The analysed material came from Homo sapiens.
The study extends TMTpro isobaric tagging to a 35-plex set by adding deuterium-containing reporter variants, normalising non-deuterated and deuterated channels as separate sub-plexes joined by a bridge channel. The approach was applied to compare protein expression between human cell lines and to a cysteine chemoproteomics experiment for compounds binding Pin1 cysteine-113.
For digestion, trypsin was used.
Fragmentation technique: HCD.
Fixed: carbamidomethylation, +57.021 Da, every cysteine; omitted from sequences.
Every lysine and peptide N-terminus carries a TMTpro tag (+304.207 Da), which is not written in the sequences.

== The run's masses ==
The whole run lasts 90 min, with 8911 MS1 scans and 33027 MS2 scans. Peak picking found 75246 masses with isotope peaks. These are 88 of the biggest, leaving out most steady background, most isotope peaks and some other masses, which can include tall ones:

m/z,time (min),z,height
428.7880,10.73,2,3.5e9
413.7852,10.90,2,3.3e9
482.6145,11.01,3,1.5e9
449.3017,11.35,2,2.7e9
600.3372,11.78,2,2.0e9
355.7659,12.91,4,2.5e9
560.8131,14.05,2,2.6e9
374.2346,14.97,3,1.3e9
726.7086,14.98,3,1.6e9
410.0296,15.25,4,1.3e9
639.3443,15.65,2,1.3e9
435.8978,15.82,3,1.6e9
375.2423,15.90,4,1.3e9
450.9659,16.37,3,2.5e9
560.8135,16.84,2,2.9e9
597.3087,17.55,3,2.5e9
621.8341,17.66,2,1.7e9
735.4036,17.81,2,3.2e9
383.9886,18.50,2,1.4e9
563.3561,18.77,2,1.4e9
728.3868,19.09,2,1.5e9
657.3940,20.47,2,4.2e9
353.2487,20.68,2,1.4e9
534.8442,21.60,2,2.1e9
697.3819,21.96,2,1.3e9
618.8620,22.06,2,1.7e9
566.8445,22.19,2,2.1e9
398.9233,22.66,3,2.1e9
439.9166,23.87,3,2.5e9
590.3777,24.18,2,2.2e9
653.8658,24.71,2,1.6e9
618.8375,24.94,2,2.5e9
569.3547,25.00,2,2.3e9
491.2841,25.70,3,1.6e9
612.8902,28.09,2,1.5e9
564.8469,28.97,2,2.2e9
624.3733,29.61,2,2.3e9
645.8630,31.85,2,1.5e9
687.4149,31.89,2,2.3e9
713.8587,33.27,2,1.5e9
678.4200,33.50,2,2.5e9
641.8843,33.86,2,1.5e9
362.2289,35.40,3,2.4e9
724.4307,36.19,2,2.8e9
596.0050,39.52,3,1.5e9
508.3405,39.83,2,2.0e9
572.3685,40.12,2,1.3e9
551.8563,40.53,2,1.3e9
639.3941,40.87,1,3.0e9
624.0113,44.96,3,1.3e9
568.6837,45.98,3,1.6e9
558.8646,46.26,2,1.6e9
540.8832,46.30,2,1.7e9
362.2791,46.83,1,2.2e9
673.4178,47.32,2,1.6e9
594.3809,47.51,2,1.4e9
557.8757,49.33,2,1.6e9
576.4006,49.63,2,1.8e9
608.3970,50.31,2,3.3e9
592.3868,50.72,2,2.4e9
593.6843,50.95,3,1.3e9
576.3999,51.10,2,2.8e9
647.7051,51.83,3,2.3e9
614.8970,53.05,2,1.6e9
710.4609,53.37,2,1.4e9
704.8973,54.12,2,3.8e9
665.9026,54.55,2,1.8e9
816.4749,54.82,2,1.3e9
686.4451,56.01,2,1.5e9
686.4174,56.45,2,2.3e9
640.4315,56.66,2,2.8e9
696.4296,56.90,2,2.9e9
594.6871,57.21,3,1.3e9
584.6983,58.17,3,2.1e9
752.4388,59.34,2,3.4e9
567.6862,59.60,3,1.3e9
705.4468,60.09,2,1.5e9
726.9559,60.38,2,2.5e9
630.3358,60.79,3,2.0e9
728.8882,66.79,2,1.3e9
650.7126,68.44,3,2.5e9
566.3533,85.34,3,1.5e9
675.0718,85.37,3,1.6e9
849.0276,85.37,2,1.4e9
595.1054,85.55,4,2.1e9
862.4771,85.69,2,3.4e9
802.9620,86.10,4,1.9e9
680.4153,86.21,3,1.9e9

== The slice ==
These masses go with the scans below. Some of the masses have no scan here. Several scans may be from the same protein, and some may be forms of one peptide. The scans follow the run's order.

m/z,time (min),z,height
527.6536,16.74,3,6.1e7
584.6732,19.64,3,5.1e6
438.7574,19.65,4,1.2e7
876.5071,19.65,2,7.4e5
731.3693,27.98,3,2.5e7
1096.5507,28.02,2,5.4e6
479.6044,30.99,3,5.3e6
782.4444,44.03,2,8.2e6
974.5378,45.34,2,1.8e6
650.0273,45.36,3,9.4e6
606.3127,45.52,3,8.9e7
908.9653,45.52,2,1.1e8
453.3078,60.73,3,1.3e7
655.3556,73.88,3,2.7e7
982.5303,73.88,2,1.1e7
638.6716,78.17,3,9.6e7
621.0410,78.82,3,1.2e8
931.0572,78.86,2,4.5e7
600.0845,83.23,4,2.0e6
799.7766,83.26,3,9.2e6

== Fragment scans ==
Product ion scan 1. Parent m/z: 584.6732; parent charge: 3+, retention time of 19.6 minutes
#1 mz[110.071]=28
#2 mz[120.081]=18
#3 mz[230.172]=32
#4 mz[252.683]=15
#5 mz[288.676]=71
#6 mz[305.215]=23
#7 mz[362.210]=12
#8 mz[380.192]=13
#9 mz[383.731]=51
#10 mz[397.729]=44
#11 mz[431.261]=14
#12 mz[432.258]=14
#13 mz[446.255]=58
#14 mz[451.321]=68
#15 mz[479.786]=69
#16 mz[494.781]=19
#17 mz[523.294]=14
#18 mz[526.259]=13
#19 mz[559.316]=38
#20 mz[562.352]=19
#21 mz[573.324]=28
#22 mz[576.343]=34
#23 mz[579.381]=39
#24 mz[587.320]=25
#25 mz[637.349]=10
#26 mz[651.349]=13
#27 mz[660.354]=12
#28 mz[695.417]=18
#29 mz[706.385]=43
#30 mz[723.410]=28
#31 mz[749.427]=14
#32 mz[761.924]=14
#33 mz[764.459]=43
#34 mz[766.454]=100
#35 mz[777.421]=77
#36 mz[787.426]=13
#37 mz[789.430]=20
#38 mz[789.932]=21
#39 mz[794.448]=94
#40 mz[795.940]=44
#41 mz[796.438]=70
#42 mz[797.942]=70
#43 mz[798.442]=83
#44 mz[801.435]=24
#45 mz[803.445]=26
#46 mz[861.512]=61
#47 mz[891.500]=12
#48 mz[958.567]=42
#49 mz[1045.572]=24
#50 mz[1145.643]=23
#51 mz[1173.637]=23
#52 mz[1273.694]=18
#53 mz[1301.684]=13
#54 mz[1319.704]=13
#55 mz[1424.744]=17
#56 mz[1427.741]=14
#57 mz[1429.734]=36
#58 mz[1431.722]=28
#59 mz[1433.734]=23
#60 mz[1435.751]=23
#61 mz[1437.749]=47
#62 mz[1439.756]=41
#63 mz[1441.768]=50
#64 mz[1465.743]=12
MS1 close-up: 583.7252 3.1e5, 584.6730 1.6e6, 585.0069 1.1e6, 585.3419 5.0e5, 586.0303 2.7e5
Assignment: RDFAPPGQQK - 99%
Source protein: Voltage-gated monoatomic cation channel TMEM109 (TMEM109, Q9BVC6)
Fragment assignments:
#1 mz[110.071]=28 = ?
#2 mz[120.081]=18 = F immonium
#3 mz[230.172]=32 = ?
#4 mz[252.683]=15 = ?
#5 mz[288.676]=71 = b2^2
#6 mz[305.215]=23 = whole tag
#7 mz[362.210]=12 = b3^2
#8 mz[380.192]=13 = internal-PPGQ
#9 mz[383.731]=51 = ?
#10 mz[397.729]=44 = b4^2
#11 mz[431.261]=14 = y5^2
#12 mz[432.258]=14 = ?
#13 mz[446.255]=58 = b5^2
#14 mz[451.321]=68 = y1
#15 mz[479.786]=69 = y6^2
#16 mz[494.781]=19 = b6^2
#17 mz[523.294]=14 = b7^2
#18 mz[526.259]=13 = ?
#19 mz[559.316]=38 = b2-NH3
#20 mz[562.352]=19 = y2-NH3
#21 mz[573.324]=28 = ?
#22 mz[576.343]=34 = b2
#23 mz[579.381]=39 = y2
#24 mz[587.320]=25 = b8^2
#25 mz[637.349]=10 = y9-H2O^2
#26 mz[651.349]=13 = b9^2
#27 mz[660.354]=12 = ?
#28 mz[695.417]=18 = a3
#29 mz[706.385]=43 = b3-NH3
#30 mz[723.410]=28 = b3
#31 mz[749.427]=14 = ?
#32 mz[761.924]=14 = ?
#33 mz[764.459]=43 = y4
#34 mz[766.454]=100 = a4
#35 mz[777.421]=77 = b4-NH3
#36 mz[787.426]=13 = ?
#37 mz[789.430]=20 = ?
#38 mz[789.932]=21 = ?
#39 mz[794.448]=94 = b4
#40 mz[795.940]=44 = ?
#41 mz[796.438]=70 = ?
#42 mz[797.942]=70 = ?
#43 mz[798.442]=83 = ?
#44 mz[801.435]=24 = ?
#45 mz[803.445]=26 = ?
#46 mz[861.512]=61 = y5
#47 mz[891.500]=12 = b5
#48 mz[958.567]=42 = y6
#49 mz[1045.572]=24 = b7
#50 mz[1145.643]=23 = a8
#51 mz[1173.637]=23 = b8
#52 mz[1273.694]=18 = y9-H2O
#53 mz[1301.684]=13 = b9
#54 mz[1319.704]=13 = ?
#55 mz[1424.744]=17 = ?
#56 mz[1427.741]=14 = ?
#57 mz[1429.734]=36 = ?
#58 mz[1431.722]=28 = ?
#59 mz[1433.734]=23 = ?
#60 mz[1435.751]=23 = ?
#61 mz[1437.749]=47 = ?
#62 mz[1439.756]=41 = ?
#63 mz[1441.768]=50 = ?
#64 mz[1465.743]=12 = ?

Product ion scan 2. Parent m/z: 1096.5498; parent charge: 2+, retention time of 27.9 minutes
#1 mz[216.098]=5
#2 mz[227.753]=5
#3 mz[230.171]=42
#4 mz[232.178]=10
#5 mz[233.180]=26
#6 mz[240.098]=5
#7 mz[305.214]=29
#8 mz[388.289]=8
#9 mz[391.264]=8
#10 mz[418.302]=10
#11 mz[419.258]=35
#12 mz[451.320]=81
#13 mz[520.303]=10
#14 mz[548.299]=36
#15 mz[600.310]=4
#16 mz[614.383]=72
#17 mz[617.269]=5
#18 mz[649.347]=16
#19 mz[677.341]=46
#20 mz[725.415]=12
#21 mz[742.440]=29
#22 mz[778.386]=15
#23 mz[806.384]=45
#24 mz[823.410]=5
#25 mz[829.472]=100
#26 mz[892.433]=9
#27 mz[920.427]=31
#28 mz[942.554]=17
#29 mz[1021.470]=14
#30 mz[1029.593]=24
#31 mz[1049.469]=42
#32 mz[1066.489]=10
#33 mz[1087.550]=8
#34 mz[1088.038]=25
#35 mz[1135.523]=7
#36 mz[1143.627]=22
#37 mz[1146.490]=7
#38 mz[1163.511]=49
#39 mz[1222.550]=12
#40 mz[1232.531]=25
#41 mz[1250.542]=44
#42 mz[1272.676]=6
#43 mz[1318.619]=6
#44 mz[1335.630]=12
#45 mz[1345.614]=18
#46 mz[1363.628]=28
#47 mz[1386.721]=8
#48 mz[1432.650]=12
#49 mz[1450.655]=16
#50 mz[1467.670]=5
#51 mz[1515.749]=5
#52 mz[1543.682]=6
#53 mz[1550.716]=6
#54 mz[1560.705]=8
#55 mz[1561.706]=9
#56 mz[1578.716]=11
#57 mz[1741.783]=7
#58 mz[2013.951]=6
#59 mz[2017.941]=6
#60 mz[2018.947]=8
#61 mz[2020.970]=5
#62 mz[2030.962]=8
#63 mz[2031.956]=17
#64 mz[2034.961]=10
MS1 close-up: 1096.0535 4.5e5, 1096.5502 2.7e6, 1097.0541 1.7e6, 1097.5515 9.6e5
Assignment: NEEENENSISQYK - 99%
Source protein: Small ribosomal subunit protein mS35 (MRPS35, P82673)
Fragment assignments:
#1 mz[216.098]=5 = internal-SQ
#2 mz[227.753]=5 = ?
#3 mz[230.171]=42 = ?
#4 mz[232.178]=10 = ?
#5 mz[233.180]=26 = ?
#6 mz[240.098]=5 = ?
#7 mz[305.214]=29 = whole tag
#8 mz[388.289]=8 = ?
#9 mz[391.264]=8 = a1
#10 mz[418.302]=10 = ?
#11 mz[419.258]=35 = b1
#12 mz[451.320]=81 = y1
#13 mz[520.303]=10 = a2
#14 mz[548.299]=36 = b2
#15 mz[600.310]=4 = ?
#16 mz[614.383]=72 = y2
#17 mz[617.269]=5 = ?
#18 mz[649.347]=16 = a3
#19 mz[677.341]=46 = b3
#20 mz[725.415]=12 = y3-NH3
#21 mz[742.440]=29 = y3
#22 mz[778.386]=15 = a4
#23 mz[806.384]=45 = b4
#24 mz[823.410]=5 = ?
#25 mz[829.472]=100 = y4
#26 mz[892.433]=9 = a5
#27 mz[920.427]=31 = b5
#28 mz[942.554]=17 = y5
#29 mz[1021.470]=14 = a6
#30 mz[1029.593]=24 = y6
#31 mz[1049.469]=42 = b6
#32 mz[1066.489]=10 = ?
#33 mz[1087.550]=8 = prec-H2O^2
#34 mz[1088.038]=25 = prec-NH3^2
#35 mz[1135.523]=7 = a7
#36 mz[1143.627]=22 = y7
#37 mz[1146.490]=7 = b7-NH3
#38 mz[1163.511]=49 = b7
#39 mz[1222.550]=12 = a8
#40 mz[1232.531]=25 = b8-H2O
#41 mz[1250.542]=44 = b8
#42 mz[1272.676]=6 = y8
#43 mz[1318.619]=6 = ?
#44 mz[1335.630]=12 = a9
#45 mz[1345.614]=18 = b9-H2O
#46 mz[1363.628]=28 = b9
#47 mz[1386.721]=8 = y9
#48 mz[1432.650]=12 = b10-H2O
#49 mz[1450.655]=16 = b10
#50 mz[1467.670]=5 = ?
#51 mz[1515.749]=5 = y10
#52 mz[1543.682]=6 = ?
#53 mz[1550.716]=6 = a11
#54 mz[1560.705]=8 = b11-H2O
#55 mz[1561.706]=9 = b11-H2O+i
#56 mz[1578.716]=11 = b11
#57 mz[1741.783]=7 = b12
#58 mz[2013.951]=6 = ?
#59 mz[2017.941]=6 = ?
#60 mz[2018.947]=8 = ?
#61 mz[2020.970]=5 = ?
#62 mz[2030.962]=8 = ?
#63 mz[2031.956]=17 = ?
#64 mz[2034.961]=10 = ?

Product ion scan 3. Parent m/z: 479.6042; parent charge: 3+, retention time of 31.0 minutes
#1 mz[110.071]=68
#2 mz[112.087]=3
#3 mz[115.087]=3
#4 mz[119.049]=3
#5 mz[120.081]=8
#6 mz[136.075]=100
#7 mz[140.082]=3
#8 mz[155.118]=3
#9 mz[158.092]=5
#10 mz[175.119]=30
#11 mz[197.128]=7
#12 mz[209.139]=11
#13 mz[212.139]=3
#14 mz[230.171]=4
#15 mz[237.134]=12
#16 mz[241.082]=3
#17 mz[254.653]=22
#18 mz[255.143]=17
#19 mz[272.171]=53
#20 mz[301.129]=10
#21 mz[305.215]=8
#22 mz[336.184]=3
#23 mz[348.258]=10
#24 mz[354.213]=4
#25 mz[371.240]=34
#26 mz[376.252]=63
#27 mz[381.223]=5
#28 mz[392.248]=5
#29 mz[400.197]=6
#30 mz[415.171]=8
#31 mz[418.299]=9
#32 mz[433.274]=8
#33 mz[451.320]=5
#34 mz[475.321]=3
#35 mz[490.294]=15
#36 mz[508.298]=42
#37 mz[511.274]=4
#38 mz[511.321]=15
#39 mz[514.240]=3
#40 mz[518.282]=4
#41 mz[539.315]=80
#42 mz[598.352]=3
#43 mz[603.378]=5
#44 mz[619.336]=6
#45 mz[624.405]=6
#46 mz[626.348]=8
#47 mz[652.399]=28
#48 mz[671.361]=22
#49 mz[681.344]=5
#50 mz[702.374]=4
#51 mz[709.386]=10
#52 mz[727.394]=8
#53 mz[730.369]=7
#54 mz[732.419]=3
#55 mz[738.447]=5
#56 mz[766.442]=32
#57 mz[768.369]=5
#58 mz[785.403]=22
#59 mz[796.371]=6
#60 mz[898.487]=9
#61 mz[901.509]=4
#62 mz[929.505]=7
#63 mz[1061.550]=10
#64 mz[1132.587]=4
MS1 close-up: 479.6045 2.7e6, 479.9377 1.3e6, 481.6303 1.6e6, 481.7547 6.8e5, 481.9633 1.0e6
Assignment: AYLNYHVPR - 99%
Source protein: Glutamine--fructose-6-phosphate aminotransferase [isomerizing] 1 (GFPT1, Q06210)
Fragment assignments:
#1 mz[110.071]=68 = H immonium
#2 mz[112.087]=3 = R-NH3 immonium
#3 mz[115.087]=3 = ?
#4 mz[119.049]=3 = ?
#5 mz[120.081]=8 = ?
#6 mz[136.075]=100 = Y immonium
#7 mz[140.082]=3 = ?
#8 mz[155.118]=3 = ?
#9 mz[158.092]=5 = y1-NH3
#10 mz[175.119]=30 = y1
#11 mz[197.128]=7 = internal-VP
#12 mz[209.139]=11 = internal-HV-CO
#13 mz[212.139]=3 = ?
#14 mz[230.171]=4 = ?
#15 mz[237.134]=12 = internal-HV
#16 mz[241.082]=3 = ?
#17 mz[254.653]=22 = y4^2
#18 mz[255.143]=17 = y2-NH3
#19 mz[272.171]=53 = y2
#20 mz[301.129]=10 = internal-YH
#21 mz[305.215]=8 = whole tag
#22 mz[336.184]=3 = y5^2
#23 mz[348.258]=10 = a1
#24 mz[354.213]=4 = y3-NH3
#25 mz[371.240]=34 = y3
#26 mz[376.252]=63 = b1
#27 mz[381.223]=5 = ?
#28 mz[392.248]=5 = ?
#29 mz[400.197]=6 = internal-YHV
#30 mz[415.171]=8 = internal-NYH
#31 mz[418.299]=9 = ?
#32 mz[433.274]=8 = ?
#33 mz[451.320]=5 = ?
#34 mz[475.321]=3 = ?
#35 mz[490.294]=15 = ?
#36 mz[508.298]=42 = y4
#37 mz[511.274]=4 = ?
#38 mz[511.321]=15 = a2
#39 mz[514.240]=3 = internal-NYHV
#40 mz[518.282]=4 = ?
#41 mz[539.315]=80 = b2
#42 mz[598.352]=3 = ?
#43 mz[603.378]=5 = ?
#44 mz[619.336]=6 = ?
#45 mz[624.405]=6 = a3
#46 mz[626.348]=8 = ?
#47 mz[652.399]=28 = b3
#48 mz[671.361]=22 = y5
#49 mz[681.344]=5 = ?
#50 mz[702.374]=4 = ?
#51 mz[709.386]=10 = ?
#52 mz[727.394]=8 = ?
#53 mz[730.369]=7 = ?
#54 mz[732.419]=3 = ?
#55 mz[738.447]=5 = a4
#56 mz[766.442]=32 = b4
#57 mz[768.369]=5 = ?
#58 mz[785.403]=22 = y6
#59 mz[796.371]=6 = ?
#60 mz[898.487]=9 = y7
#61 mz[901.509]=4 = a5
#62 mz[929.505]=7 = b5
#63 mz[1061.550]=10 = y8
#64 mz[1132.587]=4 = ?

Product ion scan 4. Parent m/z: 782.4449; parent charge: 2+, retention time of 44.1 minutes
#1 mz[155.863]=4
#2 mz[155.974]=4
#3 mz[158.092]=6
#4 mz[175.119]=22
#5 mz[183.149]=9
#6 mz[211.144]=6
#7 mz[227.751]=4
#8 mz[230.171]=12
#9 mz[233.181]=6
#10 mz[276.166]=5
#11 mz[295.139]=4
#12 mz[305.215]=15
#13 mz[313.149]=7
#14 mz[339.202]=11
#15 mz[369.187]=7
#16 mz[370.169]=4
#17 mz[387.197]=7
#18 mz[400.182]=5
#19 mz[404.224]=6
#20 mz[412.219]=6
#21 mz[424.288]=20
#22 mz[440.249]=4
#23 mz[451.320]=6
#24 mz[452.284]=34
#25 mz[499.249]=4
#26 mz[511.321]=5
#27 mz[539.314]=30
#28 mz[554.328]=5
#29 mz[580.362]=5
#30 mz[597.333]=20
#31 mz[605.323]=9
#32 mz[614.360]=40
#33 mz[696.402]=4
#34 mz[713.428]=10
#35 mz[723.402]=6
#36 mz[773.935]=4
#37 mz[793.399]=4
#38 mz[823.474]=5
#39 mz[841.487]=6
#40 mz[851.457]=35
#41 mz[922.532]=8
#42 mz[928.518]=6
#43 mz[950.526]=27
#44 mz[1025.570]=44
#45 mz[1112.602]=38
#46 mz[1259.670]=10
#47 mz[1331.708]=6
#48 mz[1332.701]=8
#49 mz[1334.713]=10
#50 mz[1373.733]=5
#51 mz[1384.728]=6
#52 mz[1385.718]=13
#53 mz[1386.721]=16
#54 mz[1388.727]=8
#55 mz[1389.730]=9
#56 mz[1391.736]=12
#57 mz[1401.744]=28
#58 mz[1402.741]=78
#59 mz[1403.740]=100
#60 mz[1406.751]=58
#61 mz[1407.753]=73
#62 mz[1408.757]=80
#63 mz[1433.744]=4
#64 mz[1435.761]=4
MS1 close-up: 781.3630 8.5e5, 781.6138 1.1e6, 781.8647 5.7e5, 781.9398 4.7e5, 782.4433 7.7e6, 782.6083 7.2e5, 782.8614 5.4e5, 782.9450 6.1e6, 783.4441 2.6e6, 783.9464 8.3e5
Assignment: FSPSQVPIQTR - 99%
Source protein: Calmodulin-regulated spectrin-associated protein 2 (CAMSAP2, Q08AD1)
Fragment assignments:
#1 mz[155.863]=4 = ?
#2 mz[155.974]=4 = ?
#3 mz[158.092]=6 = y1-NH3
#4 mz[175.119]=22 = y1
#5 mz[183.149]=9 = ?
#6 mz[211.144]=6 = ?
#7 mz[227.751]=4 = ?
#8 mz[230.171]=12 = ?
#9 mz[233.181]=6 = ?
#10 mz[276.166]=5 = y2
#11 mz[295.139]=4 = internal-PSQ-H2O
#12 mz[305.215]=15 = whole tag
#13 mz[313.149]=7 = internal-PSQ
#14 mz[339.202]=11 = internal-PIQ
#15 mz[369.187]=7 = ?
#16 mz[370.169]=4 = ?
#17 mz[387.197]=7 = y3-NH3
#18 mz[400.182]=5 = internal-SPSQ
#19 mz[404.224]=6 = y3
#20 mz[412.219]=6 = internal-PSQV
#21 mz[424.288]=20 = a1
#22 mz[440.249]=4 = internal-PIQT
#23 mz[451.320]=6 = ?
#24 mz[452.284]=34 = b1
#25 mz[499.249]=4 = ?
#26 mz[511.321]=5 = a2
#27 mz[539.314]=30 = b2
#28 mz[554.328]=5 = ?
#29 mz[580.362]=5 = ?
#30 mz[597.333]=20 = y5-NH3
#31 mz[605.323]=9 = ?
#32 mz[614.360]=40 = y5
#33 mz[696.402]=4 = y6-NH3
#34 mz[713.428]=10 = y6
#35 mz[723.402]=6 = b4
#36 mz[773.935]=4 = prec-NH3^2
#37 mz[793.399]=4 = ?
#38 mz[823.474]=5 = y7-H2O
#39 mz[841.487]=6 = y7
#40 mz[851.457]=35 = b5
#41 mz[922.532]=8 = a6
#42 mz[928.518]=6 = y8
#43 mz[950.526]=27 = b6
#44 mz[1025.570]=44 = y9
#45 mz[1112.602]=38 = y10
#46 mz[1259.670]=10 = ?
#47 mz[1331.708]=6 = ?
#48 mz[1332.701]=8 = ?
#49 mz[1334.713]=10 = ?
#50 mz[1373.733]=5 = ?
#51 mz[1384.728]=6 = ?
#52 mz[1385.718]=13 = ?
#53 mz[1386.721]=16 = ?
#54 mz[1388.727]=8 = ?
#55 mz[1389.730]=9 = ?
#56 mz[1391.736]=12 = ?
#57 mz[1401.744]=28 = ?
#58 mz[1402.741]=78 = ?
#59 mz[1403.740]=100 = ?
#60 mz[1406.751]=58 = ?
#61 mz[1407.753]=73 = ?
#62 mz[1408.757]=80 = ?
#63 mz[1433.744]=4 = ?
#64 mz[1435.761]=4 = ?

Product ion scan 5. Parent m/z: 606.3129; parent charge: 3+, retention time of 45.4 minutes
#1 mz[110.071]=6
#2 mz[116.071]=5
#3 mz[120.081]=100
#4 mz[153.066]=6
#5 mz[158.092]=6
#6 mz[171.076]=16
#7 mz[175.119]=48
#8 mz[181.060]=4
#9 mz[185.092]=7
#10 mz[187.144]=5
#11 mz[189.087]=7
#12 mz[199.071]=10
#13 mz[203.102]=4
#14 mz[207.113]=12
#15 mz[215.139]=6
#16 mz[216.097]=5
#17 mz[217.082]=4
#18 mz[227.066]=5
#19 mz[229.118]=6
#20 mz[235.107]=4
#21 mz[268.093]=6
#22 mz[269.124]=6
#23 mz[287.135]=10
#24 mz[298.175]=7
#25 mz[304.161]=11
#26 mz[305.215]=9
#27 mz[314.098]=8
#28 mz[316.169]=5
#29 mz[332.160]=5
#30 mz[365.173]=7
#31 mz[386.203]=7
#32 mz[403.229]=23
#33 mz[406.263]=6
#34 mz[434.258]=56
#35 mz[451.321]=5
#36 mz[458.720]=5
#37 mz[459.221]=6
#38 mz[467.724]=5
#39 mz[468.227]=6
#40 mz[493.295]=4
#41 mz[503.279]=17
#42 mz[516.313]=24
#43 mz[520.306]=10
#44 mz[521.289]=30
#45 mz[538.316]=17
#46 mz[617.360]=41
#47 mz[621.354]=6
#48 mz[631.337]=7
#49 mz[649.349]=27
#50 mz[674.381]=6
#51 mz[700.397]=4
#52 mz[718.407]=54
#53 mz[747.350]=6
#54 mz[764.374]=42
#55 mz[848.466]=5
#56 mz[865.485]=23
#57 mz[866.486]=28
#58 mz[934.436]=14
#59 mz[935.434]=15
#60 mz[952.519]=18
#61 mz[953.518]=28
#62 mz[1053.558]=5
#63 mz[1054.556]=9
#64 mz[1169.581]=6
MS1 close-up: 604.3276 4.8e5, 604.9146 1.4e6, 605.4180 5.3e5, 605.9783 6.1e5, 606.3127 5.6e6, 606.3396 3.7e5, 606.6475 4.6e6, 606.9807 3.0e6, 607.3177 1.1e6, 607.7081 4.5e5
Assignment: ESQDTSFTTLVER - 99%
Source protein: Glutamine--fructose-6-phosphate aminotransferase [isomerizing] 1 (GFPT1, Q06210)
Fragment assignments:
#1 mz[110.071]=6 = ?
#2 mz[116.071]=5 = ?
#3 mz[120.081]=100 = F immonium
#4 mz[153.066]=6 = ?
#5 mz[158.092]=6 = y1-NH3
#6 mz[171.076]=16 = internal-TS-H2O
#7 mz[175.119]=48 = y1
#8 mz[181.060]=4 = ?
#9 mz[185.092]=7 = internal-TT-H2O
#10 mz[187.144]=5 = internal-TL-CO
#11 mz[189.087]=7 = internal-TS
#12 mz[199.071]=10 = internal-DT-H2O
#13 mz[203.102]=4 = internal-TT
#14 mz[207.113]=12 = internal-SF-CO
#15 mz[215.139]=6 = internal-TL
#16 mz[216.097]=5 = internal-SQ
#17 mz[217.082]=4 = internal-DT
#18 mz[227.066]=5 = ?
#19 mz[229.118]=6 = internal-VE
#20 mz[235.107]=4 = internal-SF
#21 mz[268.093]=6 = ?
#22 mz[269.124]=6 = ?
#23 mz[287.135]=10 = y2-NH3
#24 mz[298.175]=7 = ?
#25 mz[304.161]=11 = y2
#26 mz[305.215]=9 = whole tag
#27 mz[314.098]=8 = ?
#28 mz[316.169]=5 = ?
#29 mz[332.160]=5 = ?
#30 mz[365.173]=7 = ?
#31 mz[386.203]=7 = y3-NH3
#32 mz[403.229]=23 = y3
#33 mz[406.263]=6 = a1
#34 mz[434.258]=56 = b1
#35 mz[451.321]=5 = ?
#36 mz[458.720]=5 = ?
#37 mz[459.221]=6 = ?
#38 mz[467.724]=5 = ?
#39 mz[468.227]=6 = ?
#40 mz[493.295]=4 = a2
#41 mz[503.279]=17 = b2-H2O
#42 mz[516.313]=24 = y4
#43 mz[520.306]=10 = ?
#44 mz[521.289]=30 = b2
#45 mz[538.316]=17 = ?
#46 mz[617.360]=41 = y5
#47 mz[621.354]=6 = a3
#48 mz[631.337]=7 = b3-H2O
#49 mz[649.349]=27 = b3
#50 mz[674.381]=6 = ?
#51 mz[700.397]=4 = y6-H2O
#52 mz[718.407]=54 = y6
#53 mz[747.350]=6 = b4-NH3
#54 mz[764.374]=42 = b4
#55 mz[848.466]=5 = ?
#56 mz[865.485]=23 = y7
#57 mz[866.486]=28 = ?
#58 mz[934.436]=14 = b6-H2O
#59 mz[935.434]=15 = b6-NH3
#60 mz[952.519]=18 = y8
#61 mz[953.518]=28 = ?
#62 mz[1053.558]=5 = y9
#63 mz[1054.556]=9 = ?
#64 mz[1169.581]=6 = ?

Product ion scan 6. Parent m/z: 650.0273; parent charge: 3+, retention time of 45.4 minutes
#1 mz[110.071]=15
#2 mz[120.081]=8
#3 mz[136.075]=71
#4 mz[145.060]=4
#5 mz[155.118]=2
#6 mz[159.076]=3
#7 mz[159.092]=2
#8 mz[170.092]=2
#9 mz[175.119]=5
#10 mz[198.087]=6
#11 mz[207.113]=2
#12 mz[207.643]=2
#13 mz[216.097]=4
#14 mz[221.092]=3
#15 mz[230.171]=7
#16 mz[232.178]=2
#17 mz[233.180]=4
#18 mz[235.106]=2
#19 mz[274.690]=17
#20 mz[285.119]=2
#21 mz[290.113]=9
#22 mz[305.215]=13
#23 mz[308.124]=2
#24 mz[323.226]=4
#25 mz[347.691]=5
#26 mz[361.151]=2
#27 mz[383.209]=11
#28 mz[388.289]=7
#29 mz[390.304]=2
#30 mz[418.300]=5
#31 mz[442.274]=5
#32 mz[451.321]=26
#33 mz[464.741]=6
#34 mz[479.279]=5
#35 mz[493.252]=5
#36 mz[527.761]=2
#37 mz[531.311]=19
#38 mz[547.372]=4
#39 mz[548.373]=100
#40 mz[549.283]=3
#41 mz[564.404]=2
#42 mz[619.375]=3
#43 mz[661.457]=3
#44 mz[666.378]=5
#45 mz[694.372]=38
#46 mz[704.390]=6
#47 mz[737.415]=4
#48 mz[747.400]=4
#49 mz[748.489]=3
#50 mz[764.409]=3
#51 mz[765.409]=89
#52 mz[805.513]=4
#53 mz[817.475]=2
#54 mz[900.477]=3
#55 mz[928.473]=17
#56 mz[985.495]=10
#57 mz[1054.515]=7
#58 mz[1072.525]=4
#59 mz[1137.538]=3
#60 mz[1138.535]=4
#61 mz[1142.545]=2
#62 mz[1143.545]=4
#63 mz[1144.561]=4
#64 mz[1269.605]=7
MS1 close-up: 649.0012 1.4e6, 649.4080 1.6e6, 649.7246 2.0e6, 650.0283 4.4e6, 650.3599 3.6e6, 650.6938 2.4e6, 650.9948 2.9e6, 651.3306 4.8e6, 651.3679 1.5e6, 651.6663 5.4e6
Assignment: PEYAYGSAGSLPK - 99%
Source protein: Peptidyl-prolyl cis-trans isomerase FKBP5 (FKBP5, Q13451)
Fragment assignments:
#1 mz[110.071]=15 = ?
#2 mz[120.081]=8 = ?
#3 mz[136.075]=71 = Y immonium
#4 mz[145.060]=4 = internal-GS
#5 mz[155.118]=2 = ?
#6 mz[159.076]=3 = internal-SA
#7 mz[159.092]=2 = ?
#8 mz[170.092]=2 = ?
#9 mz[175.119]=5 = ?
#10 mz[198.087]=6 = internal-GSA-H2O
#11 mz[207.113]=2 = internal-YA-CO
#12 mz[207.643]=2 = ?
#13 mz[216.097]=4 = internal-GSA
#14 mz[221.092]=3 = internal-YG
#15 mz[230.171]=7 = ?
#16 mz[232.178]=2 = ?
#17 mz[233.180]=4 = ?
#18 mz[235.106]=2 = internal-YA
#19 mz[274.690]=17 = y2^2
#20 mz[285.119]=2 = ?
#21 mz[290.113]=9 = internal-YGS-H2O
#22 mz[305.215]=13 = whole tag
#23 mz[308.124]=2 = internal-YGS
#24 mz[323.226]=4 = ?
#25 mz[347.691]=5 = ?
#26 mz[361.151]=2 = ?
#27 mz[383.209]=11 = ?
#28 mz[388.289]=7 = ?
#29 mz[390.304]=2 = ?
#30 mz[418.300]=5 = ?
#31 mz[442.274]=5 = ?
#32 mz[451.321]=26 = y1
#33 mz[464.741]=6 = ?
#34 mz[479.279]=5 = ?
#35 mz[493.252]=5 = ?
#36 mz[527.761]=2 = ?
#37 mz[531.311]=19 = b2
#38 mz[547.372]=4 = ?
#39 mz[548.373]=100 = y2
#40 mz[549.283]=3 = ?
#41 mz[564.404]=2 = ?
#42 mz[619.375]=3 = ?
#43 mz[661.457]=3 = y3
#44 mz[666.378]=5 = a3
#45 mz[694.372]=38 = b3
#46 mz[704.390]=6 = ?
#47 mz[737.415]=4 = a4
#48 mz[747.400]=4 = b4-H2O
#49 mz[748.489]=3 = y4
#50 mz[764.409]=3 = ?
#51 mz[765.409]=89 = b4
#52 mz[805.513]=4 = y5
#53 mz[817.475]=2 = ?
#54 mz[900.477]=3 = a5
#55 mz[928.473]=17 = b5
#56 mz[985.495]=10 = b6
#57 mz[1054.515]=7 = b7-H2O
#58 mz[1072.525]=4 = b7
#59 mz[1137.538]=3 = ?
#60 mz[1138.535]=4 = ?
#61 mz[1142.545]=2 = ?
#62 mz[1143.545]=4 = ?
#63 mz[1144.561]=4 = ?
#64 mz[1269.605]=7 = b10-H2O

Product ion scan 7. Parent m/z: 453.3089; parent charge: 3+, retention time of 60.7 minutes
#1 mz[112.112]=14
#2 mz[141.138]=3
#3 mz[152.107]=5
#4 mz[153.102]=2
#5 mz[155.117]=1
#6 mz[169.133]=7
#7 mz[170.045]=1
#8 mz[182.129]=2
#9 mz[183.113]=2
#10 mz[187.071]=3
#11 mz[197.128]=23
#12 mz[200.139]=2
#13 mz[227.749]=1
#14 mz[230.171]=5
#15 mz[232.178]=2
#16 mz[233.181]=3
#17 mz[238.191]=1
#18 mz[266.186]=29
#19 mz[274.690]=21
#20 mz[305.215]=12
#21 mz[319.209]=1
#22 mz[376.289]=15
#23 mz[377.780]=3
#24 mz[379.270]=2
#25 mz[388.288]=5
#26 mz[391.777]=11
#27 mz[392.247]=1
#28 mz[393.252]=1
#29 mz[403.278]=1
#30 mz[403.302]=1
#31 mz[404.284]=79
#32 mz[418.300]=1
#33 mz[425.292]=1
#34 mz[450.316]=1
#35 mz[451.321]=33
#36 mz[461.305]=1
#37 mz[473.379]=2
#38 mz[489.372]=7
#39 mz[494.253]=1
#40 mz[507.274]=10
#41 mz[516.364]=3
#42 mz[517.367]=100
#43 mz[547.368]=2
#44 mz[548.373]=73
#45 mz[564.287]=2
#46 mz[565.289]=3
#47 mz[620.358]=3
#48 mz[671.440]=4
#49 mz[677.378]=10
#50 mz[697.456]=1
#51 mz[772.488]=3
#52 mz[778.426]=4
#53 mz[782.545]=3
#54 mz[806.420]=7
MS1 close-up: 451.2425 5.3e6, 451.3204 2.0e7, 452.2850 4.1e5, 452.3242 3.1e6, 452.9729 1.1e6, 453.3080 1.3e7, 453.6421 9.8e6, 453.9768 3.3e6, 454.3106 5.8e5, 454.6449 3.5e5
Assignment: LVPPVPK - 55%; alternatively something unlisted - 45%
Source protein: Serine palmitoyltransferase 1 (SPTLC1, O15269), if the peptide is right
Fragment assignments:
#1 mz[112.112]=14 = ?
#2 mz[141.138]=3 = ?
#3 mz[152.107]=5 = ?
#4 mz[153.102]=2 = ?
#5 mz[155.117]=1 = ?
#6 mz[169.133]=7 = internal-VP-CO
#7 mz[170.045]=1 = ?
#8 mz[182.129]=2 = ?
#9 mz[183.113]=2 = ?
#10 mz[187.071]=3 = ?
#11 mz[197.128]=23 = internal-VP
#12 mz[200.139]=2 = ?
#13 mz[227.749]=1 = ?
#14 mz[230.171]=5 = ?
#15 mz[232.178]=2 = ?
#16 mz[233.181]=3 = ?
#17 mz[238.191]=1 = ?
#18 mz[266.186]=29 = ?
#19 mz[274.690]=21 = y2^2
#20 mz[305.215]=12 = whole tag
#21 mz[319.209]=1 = ?
#22 mz[376.289]=15 = ?
#23 mz[377.780]=3 = ?
#24 mz[379.270]=2 = ?
#25 mz[388.288]=5 = ?
#26 mz[391.777]=11 = ?
#27 mz[392.247]=1 = ?
#28 mz[393.252]=1 = internal-VPPV
#29 mz[403.278]=1 = ?
#30 mz[403.302]=1 = ?
#31 mz[404.284]=79 = ?
#32 mz[418.300]=1 = b1
#33 mz[425.292]=1 = ?
#34 mz[450.316]=1 = ?
#35 mz[451.321]=33 = y1
#36 mz[461.305]=1 = ?
#37 mz[473.379]=2 = ?
#38 mz[489.372]=7 = a2
#39 mz[494.253]=1 = ?
#40 mz[507.274]=10 = ?
#41 mz[516.364]=3 = ?
#42 mz[517.367]=100 = b2
#43 mz[547.368]=2 = ?
#44 mz[548.373]=73 = y2
#45 mz[564.287]=2 = ?
#46 mz[565.289]=3 = ?
#47 mz[620.358]=3 = ?
#48 mz[671.440]=4 = ?
#49 mz[677.378]=10 = ?
#50 mz[697.456]=1 = ?
#51 mz[772.488]=3 = ?
#52 mz[778.426]=4 = ?
#53 mz[782.545]=3 = ?
#54 mz[806.420]=7 = ?

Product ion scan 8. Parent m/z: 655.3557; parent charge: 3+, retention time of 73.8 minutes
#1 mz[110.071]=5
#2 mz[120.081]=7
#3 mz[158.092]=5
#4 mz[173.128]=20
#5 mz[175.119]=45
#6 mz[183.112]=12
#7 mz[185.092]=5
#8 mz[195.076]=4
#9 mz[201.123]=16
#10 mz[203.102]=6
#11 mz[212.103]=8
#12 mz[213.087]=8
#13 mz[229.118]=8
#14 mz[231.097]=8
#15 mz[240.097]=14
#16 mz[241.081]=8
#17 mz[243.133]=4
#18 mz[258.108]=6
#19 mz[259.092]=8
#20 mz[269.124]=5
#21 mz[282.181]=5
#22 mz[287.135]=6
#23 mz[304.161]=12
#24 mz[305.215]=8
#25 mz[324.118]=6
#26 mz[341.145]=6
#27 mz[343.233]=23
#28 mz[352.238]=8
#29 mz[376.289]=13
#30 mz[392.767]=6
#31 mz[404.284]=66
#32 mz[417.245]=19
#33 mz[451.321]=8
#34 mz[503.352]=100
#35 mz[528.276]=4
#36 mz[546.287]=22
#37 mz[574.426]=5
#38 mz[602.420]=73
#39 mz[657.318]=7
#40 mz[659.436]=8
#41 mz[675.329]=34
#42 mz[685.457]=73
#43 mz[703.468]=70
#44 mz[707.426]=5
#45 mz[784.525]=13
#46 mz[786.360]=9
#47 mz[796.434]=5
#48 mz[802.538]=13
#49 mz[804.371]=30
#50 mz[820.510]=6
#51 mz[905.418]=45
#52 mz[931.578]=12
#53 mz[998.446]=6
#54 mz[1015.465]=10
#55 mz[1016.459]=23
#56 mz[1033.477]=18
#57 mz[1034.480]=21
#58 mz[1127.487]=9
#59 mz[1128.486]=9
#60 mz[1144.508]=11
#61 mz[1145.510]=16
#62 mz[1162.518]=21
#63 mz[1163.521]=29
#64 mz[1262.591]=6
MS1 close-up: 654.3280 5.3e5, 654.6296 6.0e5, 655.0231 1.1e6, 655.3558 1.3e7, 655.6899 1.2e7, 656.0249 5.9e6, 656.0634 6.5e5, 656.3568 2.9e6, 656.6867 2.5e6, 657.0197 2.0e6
Assignment: VVVTVEQTEEELER - 99%
Source protein: Serine palmitoyltransferase 1 (SPTLC1, O15269)
Fragment assignments:
#1 mz[110.071]=5 = ?
#2 mz[120.081]=7 = ?
#3 mz[158.092]=5 = y1-NH3
#4 mz[173.128]=20 = internal-VT-CO
#5 mz[175.119]=45 = y1
#6 mz[183.112]=12 = internal-VT-H2O
#7 mz[185.092]=5 = ?
#8 mz[195.076]=4 = ?
#9 mz[201.123]=16 = internal-VT
#10 mz[203.102]=6 = internal-TE-CO
#11 mz[212.103]=8 = ?
#12 mz[213.087]=8 = internal-TE-H2O
#13 mz[229.118]=8 = internal-VE
#14 mz[231.097]=8 = internal-TE
#15 mz[240.097]=14 = internal-EQ-H2O
#16 mz[241.081]=8 = internal-EE-H2O
#17 mz[243.133]=4 = internal-EL
#18 mz[258.108]=6 = internal-EQ
#19 mz[259.092]=8 = internal-EE
#20 mz[269.124]=5 = ?
#21 mz[282.181]=5 = ?
#22 mz[287.135]=6 = y2-NH3
#23 mz[304.161]=12 = y2
#24 mz[305.215]=8 = whole tag
#25 mz[324.118]=6 = ?
#26 mz[341.145]=6 = ?
#27 mz[343.233]=23 = ?
#28 mz[352.238]=8 = ?
#29 mz[376.289]=13 = a1
#30 mz[392.767]=6 = ?
#31 mz[404.284]=66 = b1
#32 mz[417.245]=19 = y3
#33 mz[451.321]=8 = ?
#34 mz[503.352]=100 = b2
#35 mz[528.276]=4 = y4-H2O
#36 mz[546.287]=22 = y4
#37 mz[574.426]=5 = a3
#38 mz[602.420]=73 = b3
#39 mz[657.318]=7 = y5-H2O
#40 mz[659.436]=8 = ?
#41 mz[675.329]=34 = y5
#42 mz[685.457]=73 = b4-H2O
#43 mz[703.468]=70 = b4
#44 mz[707.426]=5 = ?
#45 mz[784.525]=13 = b5-H2O
#46 mz[786.360]=9 = y6-H2O
#47 mz[796.434]=5 = ?
#48 mz[802.538]=13 = b5
#49 mz[804.371]=30 = y6
#50 mz[820.510]=6 = ?
#51 mz[905.418]=45 = y7
#52 mz[931.578]=12 = b6
#53 mz[998.446]=6 = ?
#54 mz[1015.465]=10 = y8-H2O
#55 mz[1016.459]=23 = y8-NH3
#56 mz[1033.477]=18 = y8
#57 mz[1034.480]=21 = y8+i
#58 mz[1127.487]=9 = ?
#59 mz[1128.486]=9 = ?
#60 mz[1144.508]=11 = y9-H2O
#61 mz[1145.510]=16 = ?
#62 mz[1162.518]=21 = y9
#63 mz[1163.521]=29 = y9+i
#64 mz[1262.591]=6 = ?

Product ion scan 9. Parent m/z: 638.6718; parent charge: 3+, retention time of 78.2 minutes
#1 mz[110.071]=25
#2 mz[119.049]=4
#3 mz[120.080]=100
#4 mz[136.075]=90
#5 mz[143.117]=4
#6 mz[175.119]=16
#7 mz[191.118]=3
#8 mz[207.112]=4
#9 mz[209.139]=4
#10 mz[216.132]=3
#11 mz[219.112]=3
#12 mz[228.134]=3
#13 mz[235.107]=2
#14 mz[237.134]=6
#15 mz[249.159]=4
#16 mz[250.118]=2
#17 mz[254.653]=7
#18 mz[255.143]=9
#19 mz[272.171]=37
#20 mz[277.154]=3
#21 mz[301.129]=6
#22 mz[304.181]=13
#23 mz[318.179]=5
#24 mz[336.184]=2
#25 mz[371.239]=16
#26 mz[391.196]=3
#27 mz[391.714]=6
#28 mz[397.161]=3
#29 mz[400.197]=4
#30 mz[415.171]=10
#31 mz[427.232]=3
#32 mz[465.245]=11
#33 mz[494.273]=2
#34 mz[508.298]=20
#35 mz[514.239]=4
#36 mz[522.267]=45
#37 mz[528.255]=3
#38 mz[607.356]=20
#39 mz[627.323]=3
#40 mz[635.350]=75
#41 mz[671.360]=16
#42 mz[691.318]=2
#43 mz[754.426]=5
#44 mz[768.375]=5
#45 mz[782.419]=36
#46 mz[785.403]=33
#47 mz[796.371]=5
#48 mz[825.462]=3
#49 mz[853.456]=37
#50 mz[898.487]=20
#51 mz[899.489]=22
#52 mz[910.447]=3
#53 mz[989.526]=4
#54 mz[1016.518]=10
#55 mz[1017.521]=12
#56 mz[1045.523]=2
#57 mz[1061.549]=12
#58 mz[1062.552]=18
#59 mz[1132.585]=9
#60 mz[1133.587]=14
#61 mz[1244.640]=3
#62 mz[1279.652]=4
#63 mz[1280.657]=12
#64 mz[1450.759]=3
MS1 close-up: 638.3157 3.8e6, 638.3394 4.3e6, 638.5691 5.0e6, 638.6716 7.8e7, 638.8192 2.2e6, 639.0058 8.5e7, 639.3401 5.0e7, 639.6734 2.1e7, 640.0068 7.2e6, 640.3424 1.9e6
Against scan 3, the neutral mass is about 477.20 Da heavier. Shared peaks include scan 3's y3, y4, y4^2, y5, y5^2, y6, y7 and y8. Moved by the same mass: that scan's b1 to 853.456 (b5 here), b2 to 1016.518 (b6 here).
Assignment: CGIFAYLNYHVPR - 99%
Source protein: Glutamine--fructose-6-phosphate aminotransferase [isomerizing] 1 (GFPT1, Q06210)
Fragment assignments:
#1 mz[110.071]=25 = H immonium
#2 mz[119.049]=4 = ?
#3 mz[120.080]=100 = F immonium
#4 mz[136.075]=90 = Y immonium
#5 mz[143.117]=4 = ?
#6 mz[175.119]=16 = y1
#7 mz[191.118]=3 = internal-FA-CO
#8 mz[207.112]=4 = internal-AY-CO
#9 mz[209.139]=4 = internal-HV-CO
#10 mz[216.132]=3 = ?
#11 mz[219.112]=3 = internal-FA
#12 mz[228.134]=3 = internal-LN
#13 mz[235.107]=2 = internal-AY
#14 mz[237.134]=6 = internal-HV
#15 mz[249.159]=4 = internal-YL-CO
#16 mz[250.118]=2 = ?
#17 mz[254.653]=7 = y4^2
#18 mz[255.143]=9 = y2-NH3
#19 mz[272.171]=37 = y2
#20 mz[277.154]=3 = internal-YL
#21 mz[301.129]=6 = internal-YH
#22 mz[304.181]=13 = ?
#23 mz[318.179]=5 = internal-GIF
#24 mz[336.184]=2 = y5^2
#25 mz[371.239]=16 = y3
#26 mz[391.196]=3 = internal-YLN
#27 mz[391.714]=6 = ?
#28 mz[397.161]=3 = ?
#29 mz[400.197]=4 = internal-YHV
#30 mz[415.171]=10 = internal-NYH
#31 mz[427.232]=3 = ?
#32 mz[465.245]=11 = b1
#33 mz[494.273]=2 = a2
#34 mz[508.298]=20 = y4
#35 mz[514.239]=4 = internal-NYHV
#36 mz[522.267]=45 = b2
#37 mz[528.255]=3 = internal-LNYH
#38 mz[607.356]=20 = a3
#39 mz[627.323]=3 = ?
#40 mz[635.350]=75 = b3
#41 mz[671.360]=16 = y5
#42 mz[691.318]=2 = ?
#43 mz[754.426]=5 = a4
#44 mz[768.375]=5 = y6-NH3
#45 mz[782.419]=36 = b4
#46 mz[785.403]=33 = y6
#47 mz[796.371]=5 = ?
#48 mz[825.462]=3 = a5
#49 mz[853.456]=37 = b5
#50 mz[898.487]=20 = y7
#51 mz[899.489]=22 = y7+i
#52 mz[910.447]=3 = ?
#53 mz[989.526]=4 = ?
#54 mz[1016.518]=10 = b6
#55 mz[1017.521]=12 = b6+i
#56 mz[1045.523]=2 = ?
#57 mz[1061.549]=12 = y8
#58 mz[1062.552]=18 = ?
#59 mz[1132.585]=9 = y9
#60 mz[1133.587]=14 = ?
#61 mz[1244.640]=3 = ?
#62 mz[1279.652]=4 = y10
#63 mz[1280.657]=12 = ?
#64 mz[1450.759]=3 = ?

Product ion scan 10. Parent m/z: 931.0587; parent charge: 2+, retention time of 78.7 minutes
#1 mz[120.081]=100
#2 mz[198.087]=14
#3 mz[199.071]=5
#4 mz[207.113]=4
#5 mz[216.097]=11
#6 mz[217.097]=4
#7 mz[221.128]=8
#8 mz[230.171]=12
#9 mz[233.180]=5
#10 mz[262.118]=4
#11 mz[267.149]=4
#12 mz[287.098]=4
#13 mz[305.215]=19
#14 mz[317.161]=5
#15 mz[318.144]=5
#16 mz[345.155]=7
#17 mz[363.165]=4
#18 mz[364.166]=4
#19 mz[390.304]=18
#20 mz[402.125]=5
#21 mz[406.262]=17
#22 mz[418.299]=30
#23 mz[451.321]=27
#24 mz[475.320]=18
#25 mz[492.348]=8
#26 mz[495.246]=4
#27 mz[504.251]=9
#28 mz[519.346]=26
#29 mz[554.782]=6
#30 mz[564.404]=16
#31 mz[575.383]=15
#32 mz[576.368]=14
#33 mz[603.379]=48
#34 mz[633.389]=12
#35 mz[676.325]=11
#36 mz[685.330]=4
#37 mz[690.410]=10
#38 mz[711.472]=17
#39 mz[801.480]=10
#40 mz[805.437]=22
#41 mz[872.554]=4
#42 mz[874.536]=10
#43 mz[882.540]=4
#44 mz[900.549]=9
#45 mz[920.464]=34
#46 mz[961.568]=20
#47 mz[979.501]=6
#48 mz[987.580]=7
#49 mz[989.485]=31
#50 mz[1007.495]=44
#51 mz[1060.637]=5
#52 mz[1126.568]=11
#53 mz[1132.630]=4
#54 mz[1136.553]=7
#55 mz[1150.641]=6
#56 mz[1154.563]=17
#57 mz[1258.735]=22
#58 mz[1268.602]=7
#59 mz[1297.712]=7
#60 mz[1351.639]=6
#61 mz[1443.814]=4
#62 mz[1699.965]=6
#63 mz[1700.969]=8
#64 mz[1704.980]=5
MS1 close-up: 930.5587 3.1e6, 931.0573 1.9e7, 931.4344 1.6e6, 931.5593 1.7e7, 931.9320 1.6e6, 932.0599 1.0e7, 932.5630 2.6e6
Assignment: IGQPTVSYFLK - 99%
Source protein: Large ribosomal subunit protein uL11m (MRPL11, Q9Y3B7)
Fragment assignments:
#1 mz[120.081]=100 = F immonium
#2 mz[198.087]=14 = ?
#3 mz[199.071]=5 = ?
#4 mz[207.113]=4 = ?
#5 mz[216.097]=11 = ?
#6 mz[217.097]=4 = ?
#7 mz[221.128]=8 = ?
#8 mz[230.171]=12 = ?
#9 mz[233.180]=5 = ?
#10 mz[262.118]=4 = ?
#11 mz[267.149]=4 = ?
#12 mz[287.098]=4 = ?
#13 mz[305.215]=19 = whole tag
#14 mz[317.161]=5 = ?
#15 mz[318.144]=5 = ?
#16 mz[345.155]=7 = ?
#17 mz[363.165]=4 = ?
#18 mz[364.166]=4 = ?
#19 mz[390.304]=18 = a1
#20 mz[402.125]=5 = ?
#21 mz[406.262]=17 = ?
#22 mz[418.299]=30 = b1
#23 mz[451.321]=27 = y1
#24 mz[475.320]=18 = b2
#25 mz[492.348]=8 = ?
#26 mz[495.246]=4 = ?
#27 mz[504.251]=9 = ?
#28 mz[519.346]=26 = ?
#29 mz[554.782]=6 = ?
#30 mz[564.404]=16 = y2
#31 mz[575.383]=15 = a3
#32 mz[576.368]=14 = ?
#33 mz[603.379]=48 = b3
#34 mz[633.389]=12 = ?
#35 mz[676.325]=11 = ?
#36 mz[685.330]=4 = ?
#37 mz[690.410]=10 = ?
#38 mz[711.472]=17 = y3
#39 mz[801.480]=10 = b5
#40 mz[805.437]=22 = ?
#41 mz[872.554]=4 = a6
#42 mz[874.536]=10 = y4
#43 mz[882.540]=4 = b6-H2O
#44 mz[900.549]=9 = b6
#45 mz[920.464]=34 = ?
#46 mz[961.568]=20 = y5
#47 mz[979.501]=6 = ?
#48 mz[987.580]=7 = b7
#49 mz[989.485]=31 = ?
#50 mz[1007.495]=44 = ?
#51 mz[1060.637]=5 = y6
#52 mz[1126.568]=11 = ?
#53 mz[1132.630]=4 = b8-H2O
#54 mz[1136.553]=7 = ?
#55 mz[1150.641]=6 = b8
#56 mz[1154.563]=17 = ?
#57 mz[1258.735]=22 = y8
#58 mz[1268.602]=7 = ?
#59 mz[1297.712]=7 = b9
#60 mz[1351.639]=6 = ?
#61 mz[1443.814]=4 = y10
#62 mz[1699.965]=6 = ?
#63 mz[1700.969]=8 = ?
#64 mz[1704.980]=5 = ?

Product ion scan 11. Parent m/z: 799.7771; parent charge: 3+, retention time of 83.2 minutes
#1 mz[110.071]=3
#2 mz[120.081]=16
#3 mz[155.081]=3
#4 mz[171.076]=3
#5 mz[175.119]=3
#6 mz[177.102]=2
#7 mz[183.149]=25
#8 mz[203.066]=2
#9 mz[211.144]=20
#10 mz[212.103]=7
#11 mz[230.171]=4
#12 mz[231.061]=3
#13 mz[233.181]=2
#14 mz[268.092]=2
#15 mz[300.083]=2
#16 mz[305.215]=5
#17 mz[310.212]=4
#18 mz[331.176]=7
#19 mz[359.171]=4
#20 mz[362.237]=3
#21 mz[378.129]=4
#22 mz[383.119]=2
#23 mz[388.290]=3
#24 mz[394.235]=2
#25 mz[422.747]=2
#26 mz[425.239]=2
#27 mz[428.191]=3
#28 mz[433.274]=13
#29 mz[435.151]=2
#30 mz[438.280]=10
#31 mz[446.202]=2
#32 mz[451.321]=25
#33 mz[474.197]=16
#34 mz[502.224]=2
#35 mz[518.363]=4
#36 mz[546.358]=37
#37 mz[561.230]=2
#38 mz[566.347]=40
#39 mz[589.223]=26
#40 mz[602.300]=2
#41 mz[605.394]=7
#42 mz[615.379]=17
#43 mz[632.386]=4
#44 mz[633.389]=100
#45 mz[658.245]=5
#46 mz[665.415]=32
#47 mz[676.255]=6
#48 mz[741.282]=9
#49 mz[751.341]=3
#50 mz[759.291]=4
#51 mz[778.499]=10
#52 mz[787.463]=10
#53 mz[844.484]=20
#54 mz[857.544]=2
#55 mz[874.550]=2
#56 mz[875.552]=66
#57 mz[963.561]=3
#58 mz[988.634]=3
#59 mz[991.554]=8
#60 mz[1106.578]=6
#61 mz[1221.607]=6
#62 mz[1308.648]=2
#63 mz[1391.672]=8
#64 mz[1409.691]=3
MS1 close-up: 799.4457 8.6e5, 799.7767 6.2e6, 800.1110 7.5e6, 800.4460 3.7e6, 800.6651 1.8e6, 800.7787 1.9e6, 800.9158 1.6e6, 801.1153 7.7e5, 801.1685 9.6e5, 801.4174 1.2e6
Assignment: GALSPGGFDDSTLPLVDK - 99%
Source protein: Splicing regulator ARVCF (ARVCF, O00192)
Fragment assignments:
#1 mz[110.071]=3 = ?
#2 mz[120.081]=16 = F immonium
#3 mz[155.081]=3 = internal-PG
#4 mz[171.076]=3 = ?
#5 mz[175.119]=3 = ?
#6 mz[177.102]=2 = ?
#7 mz[183.149]=25 = internal-LP-CO
#8 mz[203.066]=2 = internal-DS
#9 mz[211.144]=20 = internal-LP
#10 mz[212.103]=7 = internal-PGG
#11 mz[230.171]=4 = ?
#12 mz[231.061]=3 = internal-DD
#13 mz[233.181]=2 = ?
#14 mz[268.092]=2 = ?
#15 mz[300.083]=2 = ?
#16 mz[305.215]=5 = whole tag
#17 mz[310.212]=4 = internal-PLV
#18 mz[331.176]=7 = ?
#19 mz[359.171]=4 = internal-PGGF
#20 mz[362.237]=3 = b1
#21 mz[378.129]=4 = internal-FDD
#22 mz[383.119]=2 = ?
#23 mz[388.290]=3 = ?
#24 mz[394.235]=2 = ?
#25 mz[422.747]=2 = ?
#26 mz[425.239]=2 = internal-PLVD
#27 mz[428.191]=3 = ?
#28 mz[433.274]=13 = b2
#29 mz[435.151]=2 = internal-GFDD
#30 mz[438.280]=10 = y5^2
#31 mz[446.202]=2 = ?
#32 mz[451.321]=25 = y1
#33 mz[474.197]=16 = internal-PGGFD
#34 mz[502.224]=2 = ?
#35 mz[518.363]=4 = a3
#36 mz[546.358]=37 = b3
#37 mz[561.230]=2 = ?
#38 mz[566.347]=40 = y2
#39 mz[589.223]=26 = internal-PGGFDD
#40 mz[602.300]=2 = ?
#41 mz[605.394]=7 = a4
#42 mz[615.379]=17 = b4-H2O
#43 mz[632.386]=4 = ?
#44 mz[633.389]=100 = b4
#45 mz[658.245]=5 = ?
#46 mz[665.415]=32 = y3
#47 mz[676.255]=6 = ?
#48 mz[741.282]=9 = ?
#49 mz[751.341]=3 = ?
#50 mz[759.291]=4 = ?
#51 mz[778.499]=10 = y4
#52 mz[787.463]=10 = b6
#53 mz[844.484]=20 = b7
#54 mz[857.544]=2 = y5-H2O
#55 mz[874.550]=2 = ?
#56 mz[875.552]=66 = y5
#57 mz[963.561]=3 = a8
#58 mz[988.634]=3 = y6
#59 mz[991.554]=8 = b8
#60 mz[1106.578]=6 = b9
#61 mz[1221.607]=6 = b10
#62 mz[1308.648]=2 = b11
#63 mz[1391.672]=8 = b12-H2O
#64 mz[1409.691]=3 = b12

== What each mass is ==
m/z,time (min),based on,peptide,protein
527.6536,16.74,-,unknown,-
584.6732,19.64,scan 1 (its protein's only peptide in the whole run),RDFAPPGQQK,TMEM109 (rests on one peptide)
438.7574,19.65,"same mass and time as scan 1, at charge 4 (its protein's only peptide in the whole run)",RDFAPPGQQK,TMEM109 (rests on one peptide)
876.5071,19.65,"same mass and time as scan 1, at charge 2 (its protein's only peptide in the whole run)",RDFAPPGQQK,TMEM109 (rests on one peptide)
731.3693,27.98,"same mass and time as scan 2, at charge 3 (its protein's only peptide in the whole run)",NEEENENSISQYK,MRPS35 (rests on one peptide)
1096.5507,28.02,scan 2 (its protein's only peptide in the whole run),NEEENENSISQYK,MRPS35 (rests on one peptide)
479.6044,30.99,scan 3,AYLNYHVPR,GFPT1
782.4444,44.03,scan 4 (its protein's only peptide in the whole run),FSPSQVPIQTR,CAMSAP2 (rests on one peptide)
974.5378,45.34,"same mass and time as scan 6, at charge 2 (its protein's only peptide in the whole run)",PEYAYGSAGSLPK,FKBP5 (rests on one peptide)
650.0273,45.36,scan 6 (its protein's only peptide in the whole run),PEYAYGSAGSLPK,FKBP5 (rests on one peptide)
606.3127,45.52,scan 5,ESQDTSFTTLVER,GFPT1
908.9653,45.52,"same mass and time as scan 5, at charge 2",ESQDTSFTTLVER,GFPT1
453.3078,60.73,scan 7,LVPPVPK (uncertain),"SPTLC1, if the peptide is right"
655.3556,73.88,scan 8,VVVTVEQTEEELER,SPTLC1
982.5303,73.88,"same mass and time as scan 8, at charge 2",VVVTVEQTEEELER,SPTLC1
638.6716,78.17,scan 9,CGIFAYLNYHVPR,GFPT1
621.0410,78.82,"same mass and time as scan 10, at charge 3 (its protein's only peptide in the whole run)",IGQPTVSYFLK,MRPL11 (rests on one peptide)
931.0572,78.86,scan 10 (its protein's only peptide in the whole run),IGQPTVSYFLK,MRPL11 (rests on one peptide)
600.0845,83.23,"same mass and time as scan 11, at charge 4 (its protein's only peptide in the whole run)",GALSPGGFDDSTLPLVDK,ARVCF (rests on one peptide)
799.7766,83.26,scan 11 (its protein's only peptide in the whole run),GALSPGGFDDSTLPLVDK,ARVCF (rests on one peptide)

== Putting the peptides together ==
- Scans 3, 5 and 9: 3 peptides of Glutamine--fructose-6-phosphate aminotransferase [isomerizing] 1 (GFPT1, Q06210). These scans cover residues 2-14 and 164-176 of its 699 residues.